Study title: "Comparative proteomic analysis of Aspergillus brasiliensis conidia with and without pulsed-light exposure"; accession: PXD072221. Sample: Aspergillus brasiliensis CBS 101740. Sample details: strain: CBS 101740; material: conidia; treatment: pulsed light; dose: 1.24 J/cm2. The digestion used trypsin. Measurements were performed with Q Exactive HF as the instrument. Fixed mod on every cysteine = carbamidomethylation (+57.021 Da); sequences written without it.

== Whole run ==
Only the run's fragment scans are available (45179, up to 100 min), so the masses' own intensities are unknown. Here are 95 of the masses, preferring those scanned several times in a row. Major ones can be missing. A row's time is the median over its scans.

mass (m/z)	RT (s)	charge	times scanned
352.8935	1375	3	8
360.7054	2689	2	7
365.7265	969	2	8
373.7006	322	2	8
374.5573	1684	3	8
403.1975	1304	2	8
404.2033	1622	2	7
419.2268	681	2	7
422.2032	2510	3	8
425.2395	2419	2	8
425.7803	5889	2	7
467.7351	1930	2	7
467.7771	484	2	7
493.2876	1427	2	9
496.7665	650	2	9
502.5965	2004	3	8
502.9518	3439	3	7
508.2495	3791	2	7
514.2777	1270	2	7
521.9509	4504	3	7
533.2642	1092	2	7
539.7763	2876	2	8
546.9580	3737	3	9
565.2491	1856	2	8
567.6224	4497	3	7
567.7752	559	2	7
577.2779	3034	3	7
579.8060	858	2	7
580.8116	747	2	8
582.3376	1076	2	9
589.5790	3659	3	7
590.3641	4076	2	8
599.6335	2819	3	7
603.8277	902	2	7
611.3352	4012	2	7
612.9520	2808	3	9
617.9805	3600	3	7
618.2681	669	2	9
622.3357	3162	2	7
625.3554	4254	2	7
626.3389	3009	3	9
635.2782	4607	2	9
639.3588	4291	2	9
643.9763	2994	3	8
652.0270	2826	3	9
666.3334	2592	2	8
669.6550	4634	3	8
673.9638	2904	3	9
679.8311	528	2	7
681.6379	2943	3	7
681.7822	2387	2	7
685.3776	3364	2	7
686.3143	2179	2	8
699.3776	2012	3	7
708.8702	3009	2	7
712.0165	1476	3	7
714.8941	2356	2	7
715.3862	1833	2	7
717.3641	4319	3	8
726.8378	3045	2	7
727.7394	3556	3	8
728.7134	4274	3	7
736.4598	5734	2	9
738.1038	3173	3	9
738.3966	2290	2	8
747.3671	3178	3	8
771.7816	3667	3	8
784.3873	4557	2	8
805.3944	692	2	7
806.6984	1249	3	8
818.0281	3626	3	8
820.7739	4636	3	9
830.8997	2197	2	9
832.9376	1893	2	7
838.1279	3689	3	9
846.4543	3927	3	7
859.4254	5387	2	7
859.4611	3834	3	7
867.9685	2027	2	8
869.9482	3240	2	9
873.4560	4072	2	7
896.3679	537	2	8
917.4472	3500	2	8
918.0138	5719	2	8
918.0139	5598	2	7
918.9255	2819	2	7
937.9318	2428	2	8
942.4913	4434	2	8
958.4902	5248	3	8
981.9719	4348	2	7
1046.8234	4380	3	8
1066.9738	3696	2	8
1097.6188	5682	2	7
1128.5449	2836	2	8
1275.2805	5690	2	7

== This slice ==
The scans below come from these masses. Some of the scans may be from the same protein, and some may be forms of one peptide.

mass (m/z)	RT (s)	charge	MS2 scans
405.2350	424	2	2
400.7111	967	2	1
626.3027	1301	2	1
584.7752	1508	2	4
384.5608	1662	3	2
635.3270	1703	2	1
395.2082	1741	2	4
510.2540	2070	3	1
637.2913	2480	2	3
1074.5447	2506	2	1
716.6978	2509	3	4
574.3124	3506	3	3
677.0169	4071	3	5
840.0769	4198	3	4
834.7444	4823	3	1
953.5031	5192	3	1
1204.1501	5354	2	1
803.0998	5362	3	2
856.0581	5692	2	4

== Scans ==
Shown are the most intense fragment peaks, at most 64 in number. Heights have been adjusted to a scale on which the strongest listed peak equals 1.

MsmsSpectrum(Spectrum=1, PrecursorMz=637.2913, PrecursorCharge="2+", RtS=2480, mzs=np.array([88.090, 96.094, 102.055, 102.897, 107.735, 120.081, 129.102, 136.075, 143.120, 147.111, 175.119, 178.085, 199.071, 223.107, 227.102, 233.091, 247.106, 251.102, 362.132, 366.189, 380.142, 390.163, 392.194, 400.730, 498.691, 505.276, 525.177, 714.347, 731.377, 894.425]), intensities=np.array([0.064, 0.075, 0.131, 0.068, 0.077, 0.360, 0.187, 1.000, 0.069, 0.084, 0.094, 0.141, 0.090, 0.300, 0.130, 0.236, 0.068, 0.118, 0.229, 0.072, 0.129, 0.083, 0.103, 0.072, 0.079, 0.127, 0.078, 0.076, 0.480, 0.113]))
Marked peaks: 102.055 -> immonium E | 129.102 -> y1-18 | 136.075 -> immonium Y | 147.111 -> y1 | 223.107 -> a2 | 227.102 -> int PE | 233.091 -> b2-18 | 251.102 -> b2 | 362.132 -> b3-18 | 366.189 -> y6^2+ | 380.142 -> b3 | 390.163 -> int EYP | 392.194 -> y3 | 505.276 -> y4 | 714.347 -> y6-17 | 731.377 -> y6 | 894.425 -> y7
Proposed peptide: YSEYPEINMK
Assignment confidence: 99%
Source protein: Pyruvate decarboxylase (ASPBRDRAFT_116396, A0A1L9UWP5)

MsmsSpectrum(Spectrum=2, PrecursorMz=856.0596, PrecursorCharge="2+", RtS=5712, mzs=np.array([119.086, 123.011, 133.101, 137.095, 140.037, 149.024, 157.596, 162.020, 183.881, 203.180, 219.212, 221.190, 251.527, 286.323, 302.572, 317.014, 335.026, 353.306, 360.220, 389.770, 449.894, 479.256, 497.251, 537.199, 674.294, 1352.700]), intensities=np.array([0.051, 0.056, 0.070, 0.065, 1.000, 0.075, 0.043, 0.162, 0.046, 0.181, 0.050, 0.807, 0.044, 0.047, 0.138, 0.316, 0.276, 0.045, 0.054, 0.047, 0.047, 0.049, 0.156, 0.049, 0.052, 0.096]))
Marked peaks: none
Proposed peptide: no peptide assigned

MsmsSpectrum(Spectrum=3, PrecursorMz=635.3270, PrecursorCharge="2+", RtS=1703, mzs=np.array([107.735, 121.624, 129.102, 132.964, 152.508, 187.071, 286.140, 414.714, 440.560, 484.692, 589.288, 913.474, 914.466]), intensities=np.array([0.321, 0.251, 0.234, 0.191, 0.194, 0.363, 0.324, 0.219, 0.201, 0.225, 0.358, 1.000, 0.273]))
Marked peaks: 187.071 -> b2 | 286.140 -> b3 | 589.288 -> y5 | 913.474 -> y8
Proposed peptide: GEVAPLNPTESR
Assignment confidence: 90%
Source protein: Clustered mitochondria protein homolog (CLU1, A0A1L9UX17)

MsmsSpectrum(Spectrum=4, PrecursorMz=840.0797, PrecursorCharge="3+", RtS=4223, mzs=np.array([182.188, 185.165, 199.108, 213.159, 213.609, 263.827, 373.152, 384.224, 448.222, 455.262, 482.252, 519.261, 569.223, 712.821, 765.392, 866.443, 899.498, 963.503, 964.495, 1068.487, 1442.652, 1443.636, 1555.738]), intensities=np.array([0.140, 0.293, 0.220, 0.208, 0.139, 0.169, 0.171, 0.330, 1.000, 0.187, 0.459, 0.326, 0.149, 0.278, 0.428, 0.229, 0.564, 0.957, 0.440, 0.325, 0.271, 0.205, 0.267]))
Marked peaks: 185.165 -> a2 | 199.108 -> int PT | 213.159 -> b2 | 373.152 -> int APM(+15.99)G | 384.224 -> y4-64 | 448.222 -> y4 | 455.262 -> y5-64 | 482.252 -> y9^2+ | 519.261 -> y5 | 712.821 -> b13-18^2+ | 765.392 -> y7 | 866.443 -> y8 | 899.498 -> y9-64 | 963.503 -> y9 | 1068.487 -> b9 | 1442.652 -> b13 | 1555.738 -> b14
Proposed peptide: VLDEVHDLM(+15.99)ETSGLPTFVAPM(+15.99)GK
Assignment confidence: 90%
Source protein: Pyruvate decarboxylase (ASPBRDRAFT_116396, A0A1L9UWP5)

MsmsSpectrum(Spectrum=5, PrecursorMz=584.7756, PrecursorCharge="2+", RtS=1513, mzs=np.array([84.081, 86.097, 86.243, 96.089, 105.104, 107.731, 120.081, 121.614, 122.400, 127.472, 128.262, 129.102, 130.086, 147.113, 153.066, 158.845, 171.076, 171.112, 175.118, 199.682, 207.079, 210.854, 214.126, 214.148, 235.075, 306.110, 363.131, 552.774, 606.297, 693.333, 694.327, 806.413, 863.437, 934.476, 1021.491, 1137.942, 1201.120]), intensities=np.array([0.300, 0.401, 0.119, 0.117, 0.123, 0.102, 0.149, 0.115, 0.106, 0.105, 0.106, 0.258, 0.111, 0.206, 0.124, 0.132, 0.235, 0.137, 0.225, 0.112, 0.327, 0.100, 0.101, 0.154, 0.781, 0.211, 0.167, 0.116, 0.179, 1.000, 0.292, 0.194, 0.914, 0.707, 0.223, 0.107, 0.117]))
Marked peaks: 86.097 -> immonium L/I | 171.076 -> b2-64 | 171.112 -> int GI | 175.118 -> y1 | 207.079 -> a2 | 235.075 -> b2 | 306.110 -> b3 | 363.131 -> b4 | 552.774 -> precursor-64^2+ | 606.297 -> y5 | 693.333 -> y6 | 806.413 -> y7 | 863.437 -> y8 | 934.476 -> y9 | 1021.491 -> y10
Proposed peptide: M(+15.99)SAGISCTLGR
Assignment confidence: 99%
Source protein: Pyruvate decarboxylase (ASPBRDRAFT_116396, A0A1L9UWP5)

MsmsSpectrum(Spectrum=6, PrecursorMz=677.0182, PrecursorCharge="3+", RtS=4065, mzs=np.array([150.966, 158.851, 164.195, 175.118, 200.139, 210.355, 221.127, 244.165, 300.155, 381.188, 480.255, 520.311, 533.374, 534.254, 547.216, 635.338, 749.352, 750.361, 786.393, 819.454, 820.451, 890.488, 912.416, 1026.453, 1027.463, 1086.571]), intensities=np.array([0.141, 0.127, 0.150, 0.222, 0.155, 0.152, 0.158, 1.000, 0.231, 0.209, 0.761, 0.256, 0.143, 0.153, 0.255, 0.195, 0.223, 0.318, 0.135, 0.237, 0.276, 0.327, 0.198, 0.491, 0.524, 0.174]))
Marked peaks: 244.165 -> y2 | 300.155 -> int ALD | 381.188 -> b4 | 480.255 -> b5 | 520.311 -> y4 | 547.216 -> int PGDYN | 635.338 -> y5 | 749.352 -> b8 | 819.454 -> y7 | 890.488 -> y8 | 912.416 -> b9 | 1026.453 -> b10 | 1027.463 -> b10 iso1
Proposed peptide: SVHGVPGDYNLAALDYLPK
Assignment confidence: 99%
Source protein: Pyruvate decarboxylase (ASPBRDRAFT_116396, A0A1L9UWP5)

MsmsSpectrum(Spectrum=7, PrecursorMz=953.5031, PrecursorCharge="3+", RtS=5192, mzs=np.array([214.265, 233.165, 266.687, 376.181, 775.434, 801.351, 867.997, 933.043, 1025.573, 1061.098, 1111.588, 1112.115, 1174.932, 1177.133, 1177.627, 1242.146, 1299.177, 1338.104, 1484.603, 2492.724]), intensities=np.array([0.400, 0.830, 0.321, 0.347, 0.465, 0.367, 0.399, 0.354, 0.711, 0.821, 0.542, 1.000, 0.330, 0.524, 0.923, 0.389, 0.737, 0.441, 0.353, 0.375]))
Marked peaks: 233.165 -> a2 | 376.181 -> b3 | 1025.573 -> y17^2+ | 1061.098 -> y18^2+ | 1177.133 -> y20^2+ | 1177.627 -> y20^2+ iso1 | 1299.177 -> y22^2+
Proposed peptide: IFDEMTAWELLNLRPDTVLSIPQR as its M+1 isotope
Assignment confidence: 60%
Source protein: L-tyrosine decarboxylase C-terminal domain-containing protein (ASPBRDRAFT_71362, A0A1L9V2J7), if the peptide is right

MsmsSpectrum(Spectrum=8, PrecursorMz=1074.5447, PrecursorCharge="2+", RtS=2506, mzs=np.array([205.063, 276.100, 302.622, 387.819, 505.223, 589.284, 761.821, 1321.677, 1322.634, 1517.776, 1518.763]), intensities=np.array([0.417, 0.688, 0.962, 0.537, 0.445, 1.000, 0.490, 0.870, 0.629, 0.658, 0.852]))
Marked peaks: 205.063 -> b2 | 276.100 -> b3 | 589.284 -> y5 | 1321.677 -> y12 | 1517.776 -> y14
Proposed peptide: M(+15.99)GAVNAAPVPHLSNALPESEK
Assignment confidence: 90%
Source protein: Pyruvate decarboxylase (ASPBRDRAFT_116396, A0A1L9UWP5)

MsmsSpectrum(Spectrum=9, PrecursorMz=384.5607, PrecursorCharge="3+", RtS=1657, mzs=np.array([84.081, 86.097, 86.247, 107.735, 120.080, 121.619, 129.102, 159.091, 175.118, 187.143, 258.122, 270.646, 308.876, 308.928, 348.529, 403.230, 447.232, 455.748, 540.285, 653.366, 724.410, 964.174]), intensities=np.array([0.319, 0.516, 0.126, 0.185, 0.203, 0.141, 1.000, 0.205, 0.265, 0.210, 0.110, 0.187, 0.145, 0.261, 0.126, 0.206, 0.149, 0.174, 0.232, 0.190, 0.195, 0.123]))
Marked peaks: 84.081 -> immonium K-17 | 86.097 -> immonium L/I | 159.091 -> immonium W | 175.118 -> y1 | 258.122 -> int WA | 270.646 -> y4^2+ | 403.230 -> y3 | 447.232 -> y7-17^2+ | 455.748 -> y7^2+ | 540.285 -> y4 | 653.366 -> y5 | 724.410 -> y6
Proposed peptide: LKWAIHVER
Assignment confidence: 99%
Source protein: Uncharacterized protein (ASPBRDRAFT_37390, A0A1L9V2Y9)

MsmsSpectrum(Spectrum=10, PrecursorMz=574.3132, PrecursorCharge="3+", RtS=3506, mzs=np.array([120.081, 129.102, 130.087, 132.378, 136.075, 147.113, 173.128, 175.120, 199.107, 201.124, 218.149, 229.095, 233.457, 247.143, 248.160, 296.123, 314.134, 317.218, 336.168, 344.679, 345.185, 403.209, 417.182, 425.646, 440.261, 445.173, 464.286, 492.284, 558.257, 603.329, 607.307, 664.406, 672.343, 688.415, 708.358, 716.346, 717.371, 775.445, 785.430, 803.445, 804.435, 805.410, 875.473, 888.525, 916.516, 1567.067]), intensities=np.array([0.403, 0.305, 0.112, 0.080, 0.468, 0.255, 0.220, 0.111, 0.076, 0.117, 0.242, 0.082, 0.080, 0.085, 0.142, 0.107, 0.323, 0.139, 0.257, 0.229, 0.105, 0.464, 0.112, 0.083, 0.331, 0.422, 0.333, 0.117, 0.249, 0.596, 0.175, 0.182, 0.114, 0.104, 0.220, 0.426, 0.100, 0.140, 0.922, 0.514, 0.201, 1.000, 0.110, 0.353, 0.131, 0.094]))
Marked peaks: 129.102 -> y1-18 | 130.087 -> y1-17 | 136.075 -> immonium Y | 147.113 -> y1 | 173.128 -> int IS-28 | 199.107 -> int PT | 201.124 -> int IS | 248.160 -> y2 | 296.123 -> int PTD-18 | 314.134 -> int PTD | 403.209 -> y7^2+ | 440.261 -> b4 | 445.173 -> int PTDM | 492.284 -> y4 | 558.257 -> int PTDMI | 603.329 -> b5 | 607.307 -> y5 | 672.343 -> b12-17^2+ | 708.358 -> y6 | 775.445 -> a7 | 785.430 -> b7-18 | 803.445 -> b7 | 805.410 -> y7 | 888.525 -> a8 | 916.516 -> b8
Proposed peptide: SRPVYISLPTDMITK
Assignment confidence: 99%
Source protein: Pyruvate decarboxylase (ASPBRDRAFT_116396, A0A1L9UWP5)

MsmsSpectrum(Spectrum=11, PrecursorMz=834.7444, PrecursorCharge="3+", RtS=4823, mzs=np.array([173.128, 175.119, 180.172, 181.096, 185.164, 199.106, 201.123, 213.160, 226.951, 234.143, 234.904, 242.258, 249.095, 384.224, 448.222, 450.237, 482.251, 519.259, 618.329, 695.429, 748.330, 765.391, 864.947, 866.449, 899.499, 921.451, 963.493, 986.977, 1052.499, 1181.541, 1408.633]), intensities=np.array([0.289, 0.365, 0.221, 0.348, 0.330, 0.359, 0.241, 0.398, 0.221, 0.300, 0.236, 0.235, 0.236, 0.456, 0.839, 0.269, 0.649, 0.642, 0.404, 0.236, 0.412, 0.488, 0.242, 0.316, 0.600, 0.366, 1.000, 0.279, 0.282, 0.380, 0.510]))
Compared with scan 4, this peptide measures about 16.01 Da lighter. Shared peaks include that scan's b2, y4, y5, y7, y8, y9 and y9^2+. Shifted by that mass: that scan's b9 to 1052.499.
Marked peaks: 181.096 -> int PT-18 | 185.164 -> a2 | 199.106 -> int PT | 213.160 -> b2 | 384.224 -> y4-64 | 448.222 -> y4 | 482.251 -> y9^2+ | 519.259 -> y5 | 618.329 -> y6 | 765.391 -> y7 | 866.449 -> y8 | 899.499 -> y9-64 | 921.451 -> b8 | 963.493 -> y9 | 1052.499 -> b9 | 1181.541 -> b10 | 1408.633 -> b13-18
Proposed peptide: VLDEVHDLMETSGLPTFVAPM(+15.99)GK
Assignment confidence: 90%
Source protein: Pyruvate decarboxylase (ASPBRDRAFT_116396, A0A1L9UWP5)

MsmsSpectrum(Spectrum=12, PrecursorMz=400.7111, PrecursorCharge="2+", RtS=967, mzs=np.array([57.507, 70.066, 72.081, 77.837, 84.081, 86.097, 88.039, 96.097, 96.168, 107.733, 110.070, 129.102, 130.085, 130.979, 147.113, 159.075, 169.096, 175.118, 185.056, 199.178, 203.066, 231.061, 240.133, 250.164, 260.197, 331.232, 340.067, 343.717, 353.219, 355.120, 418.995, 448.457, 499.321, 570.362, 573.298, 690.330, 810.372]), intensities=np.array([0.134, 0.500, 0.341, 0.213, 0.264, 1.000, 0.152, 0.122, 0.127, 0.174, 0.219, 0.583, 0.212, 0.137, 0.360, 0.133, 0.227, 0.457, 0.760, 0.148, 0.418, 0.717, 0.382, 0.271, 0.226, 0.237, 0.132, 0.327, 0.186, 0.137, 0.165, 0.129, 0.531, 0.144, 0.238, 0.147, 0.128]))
Marked peaks: 70.066 -> immonium P | 84.081 -> immonium K-17 | 86.097 -> immonium L/I | 88.039 -> a1 | 129.102 -> y1-18 | 130.085 -> y1-17 | 147.113 -> y1 | 169.096 -> int AP | 203.066 -> a2 | 231.061 -> b2 | 240.133 -> int APA | 250.164 -> y5^2+ | 260.197 -> y2 | 331.232 -> y3 | 353.219 -> int PAAL | 499.321 -> y5 | 570.362 -> y6
Proposed peptide: DDAPAALK
Assignment confidence: 99%
Source protein: Pyruvate decarboxylase (ASPBRDRAFT_116396, A0A1L9UWP5)

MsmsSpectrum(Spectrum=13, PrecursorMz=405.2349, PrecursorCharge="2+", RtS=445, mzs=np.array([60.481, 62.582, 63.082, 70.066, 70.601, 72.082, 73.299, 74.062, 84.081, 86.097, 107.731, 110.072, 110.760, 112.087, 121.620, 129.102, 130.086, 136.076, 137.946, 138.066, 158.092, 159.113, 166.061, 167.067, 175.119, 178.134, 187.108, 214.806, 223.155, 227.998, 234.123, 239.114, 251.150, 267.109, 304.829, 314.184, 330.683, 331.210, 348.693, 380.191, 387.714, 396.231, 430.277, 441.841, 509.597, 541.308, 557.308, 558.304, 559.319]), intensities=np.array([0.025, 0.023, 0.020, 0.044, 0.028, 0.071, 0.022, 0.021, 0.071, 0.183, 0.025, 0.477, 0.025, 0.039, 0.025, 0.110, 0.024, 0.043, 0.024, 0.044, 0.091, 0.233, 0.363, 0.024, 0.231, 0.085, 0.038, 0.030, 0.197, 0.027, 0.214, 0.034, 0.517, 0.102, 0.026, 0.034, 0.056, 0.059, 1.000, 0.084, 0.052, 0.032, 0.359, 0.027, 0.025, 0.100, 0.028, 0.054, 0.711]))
Marked peaks: 72.082 -> immonium V | 86.097 -> immonium L/I | 110.072 -> immonium H | 112.087 -> immonium R-17 | 158.092 -> y1-17 | 175.119 -> y1 | 223.155 -> a2 | 239.114 -> int HE-28 | 251.150 -> b2 | 267.109 -> int HE | 314.184 -> y3-17 | 331.210 -> y3 | 348.693 -> y6^2+ | 380.191 -> b3 | 396.231 -> precursor-18^2+ | 430.277 -> y4 | 541.308 -> y5-18 | 559.319 -> y5
Proposed peptide: LHEVGVR
Assignment confidence: 99%
Source protein: Pyruvate decarboxylase (ASPBRDRAFT_116396, A0A1L9UWP5)

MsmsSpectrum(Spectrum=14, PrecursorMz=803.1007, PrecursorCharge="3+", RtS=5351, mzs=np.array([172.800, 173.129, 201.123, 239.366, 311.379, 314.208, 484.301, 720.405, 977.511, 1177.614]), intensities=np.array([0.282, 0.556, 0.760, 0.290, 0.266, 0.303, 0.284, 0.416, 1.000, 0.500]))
Marked peaks: 173.129 -> a2 | 201.123 -> b2 | 314.208 -> b3 | 720.405 -> y6 | 977.511 -> y8 | 1177.614 -> y10
Proposed peptide: TVLFVGDGSLQLTVQELSTMIR
Assignment confidence: 60%
Source protein: Pyruvate decarboxylase (ASPBRDRAFT_116396, A0A1L9UWP5), if the peptide is right

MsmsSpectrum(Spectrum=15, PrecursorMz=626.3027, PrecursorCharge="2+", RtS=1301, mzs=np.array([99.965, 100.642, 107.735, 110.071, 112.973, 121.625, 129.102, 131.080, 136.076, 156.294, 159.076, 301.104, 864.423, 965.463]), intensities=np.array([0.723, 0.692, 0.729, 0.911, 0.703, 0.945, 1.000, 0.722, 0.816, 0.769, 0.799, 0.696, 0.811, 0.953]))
Marked peaks: 131.080 -> a2 | 159.076 -> b2 | 864.423 -> y7 | 965.463 -> y8
Proposed peptide: GTQTEEFVGQR
Assignment confidence: 90%
Source protein: PSP proline-rich domain-containing protein (ASPBRDRAFT_156958, A0A1L9UC33)

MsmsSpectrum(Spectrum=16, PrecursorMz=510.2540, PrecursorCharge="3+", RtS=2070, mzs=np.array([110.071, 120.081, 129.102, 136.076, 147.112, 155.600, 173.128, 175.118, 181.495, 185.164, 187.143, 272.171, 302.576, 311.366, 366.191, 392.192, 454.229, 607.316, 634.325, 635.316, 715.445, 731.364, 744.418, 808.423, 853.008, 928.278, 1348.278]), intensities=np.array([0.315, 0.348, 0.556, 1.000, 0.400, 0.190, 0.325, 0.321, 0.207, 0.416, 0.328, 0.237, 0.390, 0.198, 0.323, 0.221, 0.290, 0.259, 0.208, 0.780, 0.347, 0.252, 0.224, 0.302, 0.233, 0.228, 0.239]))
Relative to scan 1, the neutral mass is about 255.17 Da heavier. The peaks in common include that scan's y1, y3, y6 and y6^2+. Shifted by that mass: scan 1's b3 to 635.316 (b5 here).
Marked peaks: 120.081 -> b2-17^2+ | 129.102 -> y1-18 | 136.076 -> immonium Y | 147.112 -> y1 | 366.191 -> y6^2+ | 392.192 -> y3 | 454.229 -> int PEIN | 607.316 -> a5 | 634.325 -> y5 | 635.316 -> b5 | 731.364 -> y6
Proposed peptide: VRYSEYPEINMK
Assignment confidence: 90%
Source protein: Pyruvate decarboxylase (ASPBRDRAFT_116396, A0A1L9UWP5)

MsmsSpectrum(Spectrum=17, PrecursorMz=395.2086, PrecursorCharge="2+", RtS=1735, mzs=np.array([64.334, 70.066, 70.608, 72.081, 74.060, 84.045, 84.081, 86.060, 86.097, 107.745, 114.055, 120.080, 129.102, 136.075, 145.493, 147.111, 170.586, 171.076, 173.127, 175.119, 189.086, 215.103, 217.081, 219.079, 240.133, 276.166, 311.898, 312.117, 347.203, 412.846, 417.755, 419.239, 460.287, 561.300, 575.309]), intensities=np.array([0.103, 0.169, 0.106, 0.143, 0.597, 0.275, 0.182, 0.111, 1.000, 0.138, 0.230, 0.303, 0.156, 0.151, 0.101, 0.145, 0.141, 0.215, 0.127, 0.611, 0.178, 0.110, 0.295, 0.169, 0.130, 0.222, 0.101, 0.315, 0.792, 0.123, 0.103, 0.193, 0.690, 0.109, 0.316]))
Marked peaks: 74.060 -> immonium T | 86.060 -> a1 | 86.097 -> immonium L/I | 114.055 -> b1 | 175.119 -> y1 | 189.086 -> int TD-28 | 215.103 -> b2 | 217.081 -> int TD | 276.166 -> y2 | 312.117 -> b3-18 | 347.203 -> y3 | 460.287 -> y4 | 575.309 -> y5
Proposed peptide: (+42.01)-ATDIATR
Assignment confidence: 99%
Source protein: Pyruvate decarboxylase (ASPBRDRAFT_116396, A0A1L9UWP5)

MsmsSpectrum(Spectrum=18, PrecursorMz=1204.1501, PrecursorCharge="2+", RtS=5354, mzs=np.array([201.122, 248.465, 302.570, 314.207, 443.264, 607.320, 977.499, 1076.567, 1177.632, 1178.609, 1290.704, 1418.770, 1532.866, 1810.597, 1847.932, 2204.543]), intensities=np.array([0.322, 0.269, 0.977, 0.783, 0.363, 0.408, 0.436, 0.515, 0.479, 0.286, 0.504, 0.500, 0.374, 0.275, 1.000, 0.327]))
Marked peaks: 201.122 -> b2 | 314.207 -> b3 | 443.264 -> b4-18 | 607.320 -> y5 | 977.499 -> y8 | 1076.567 -> y9 | 1177.632 -> y10 | 1290.704 -> y11 | 1418.770 -> y12 | 1847.932 -> y17
Proposed peptide: TVLFVGDGSLQLTVQELSTMIR
Assignment confidence: 90%
Source protein: Pyruvate decarboxylase (ASPBRDRAFT_116396, A0A1L9UWP5)

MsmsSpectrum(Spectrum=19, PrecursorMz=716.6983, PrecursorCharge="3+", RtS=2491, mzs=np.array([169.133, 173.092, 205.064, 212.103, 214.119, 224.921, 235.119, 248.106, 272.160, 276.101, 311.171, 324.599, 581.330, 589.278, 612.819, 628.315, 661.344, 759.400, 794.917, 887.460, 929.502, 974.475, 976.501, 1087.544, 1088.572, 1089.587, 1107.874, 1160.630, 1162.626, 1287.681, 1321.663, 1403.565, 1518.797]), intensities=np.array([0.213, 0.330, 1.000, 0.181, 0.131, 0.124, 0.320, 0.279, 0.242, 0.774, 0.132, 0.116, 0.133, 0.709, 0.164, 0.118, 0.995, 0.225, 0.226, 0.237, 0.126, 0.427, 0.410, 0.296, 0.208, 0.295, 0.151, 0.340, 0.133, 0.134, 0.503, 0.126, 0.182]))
Same neutral mass as scan 8, at another charge and at about the same time. Shared peaks include that scan's b2, b3, y5 and y12.
Marked peaks: 173.092 -> y3-18^2+ | 205.064 -> b2 | 212.103 -> b3-64 | 214.119 -> int VN | 235.119 -> int PH | 248.106 -> a3 | 276.101 -> b3 | 311.171 -> b4-64 | 589.278 -> y5 | 612.819 -> y11^2+ | 661.344 -> y12^2+ | 759.400 -> y14^2+ | 794.917 -> y15^2+ | 887.460 -> y8 | 974.475 -> y9 | 1087.544 -> y10 | 1321.663 -> y12
Proposed peptide: M(+15.99)GAVNAAPVPHLSNALPESEK
Assignment confidence: 99%
Source protein: Pyruvate decarboxylase (ASPBRDRAFT_116396, A0A1L9UWP5)

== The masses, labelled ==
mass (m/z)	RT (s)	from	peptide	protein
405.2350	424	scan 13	LHEVGVR	Pyruvate decarboxylase (A0A1L9UWP5)
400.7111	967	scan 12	DDAPAALK	Pyruvate decarboxylase (A0A1L9UWP5)
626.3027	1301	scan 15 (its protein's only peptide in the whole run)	GTQTEEFVGQR	PSP proline-rich domain-containing protein (A0A1L9UC33) (rests on one peptide)
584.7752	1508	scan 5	M(+15.99)SAGISCTLGR	Pyruvate decarboxylase (A0A1L9UWP5)
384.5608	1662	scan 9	LKWAIHVER	Uncharacterized protein (A0A1L9V2Y9)
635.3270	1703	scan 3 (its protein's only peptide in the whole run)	GEVAPLNPTESR	CLU1 (rests on one peptide)
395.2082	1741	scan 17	(+42.01)-ATDIATR	Pyruvate decarboxylase (A0A1L9UWP5)
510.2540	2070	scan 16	VRYSEYPEINMK	Pyruvate decarboxylase (A0A1L9UWP5)
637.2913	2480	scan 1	YSEYPEINMK	Pyruvate decarboxylase (A0A1L9UWP5)
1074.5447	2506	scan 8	M(+15.99)GAVNAAPVPHLSNALPESEK	Pyruvate decarboxylase (A0A1L9UWP5)
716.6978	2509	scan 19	M(+15.99)GAVNAAPVPHLSNALPESEK	Pyruvate decarboxylase (A0A1L9UWP5)
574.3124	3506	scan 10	SRPVYISLPTDMITK	Pyruvate decarboxylase (A0A1L9UWP5)
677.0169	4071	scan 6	SVHGVPGDYNLAALDYLPK	Pyruvate decarboxylase (A0A1L9UWP5)
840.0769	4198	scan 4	VLDEVHDLM(+15.99)ETSGLPTFVAPM(+15.99)GK	Pyruvate decarboxylase (A0A1L9UWP5)
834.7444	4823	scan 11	VLDEVHDLMETSGLPTFVAPM(+15.99)GK	Pyruvate decarboxylase (A0A1L9UWP5)
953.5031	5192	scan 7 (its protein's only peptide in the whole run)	IFDEMTAWELLNLRPDTVLSIPQR as its M+1 isotope (uncertain)	L-tyrosine decarboxylase C-terminal domain-containing protein (A0A1L9V2J7), if the peptide is right (rests on one peptide)
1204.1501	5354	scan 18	TVLFVGDGSLQLTVQELSTMIR	Pyruvate decarboxylase (A0A1L9UWP5)
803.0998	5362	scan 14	TVLFVGDGSLQLTVQELSTMIR (uncertain)	Pyruvate decarboxylase (A0A1L9UWP5), if the peptide is right
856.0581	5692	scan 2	unlabelled	-

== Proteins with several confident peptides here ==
- Scans 1, 4, 5, 6, 8, 10, 11, 12, 13, 16, 17, 18 and 19: 11 peptides of Pyruvate decarboxylase (ASPBRDRAFT_116396, A0A1L9UWP5). These scans cover residues 2-8, 24-49, 137-147, 169-183, 236-258, 325-336, 346-366, 445-466 and 551-558 of its 569 residues. Scan 14 may belong here too.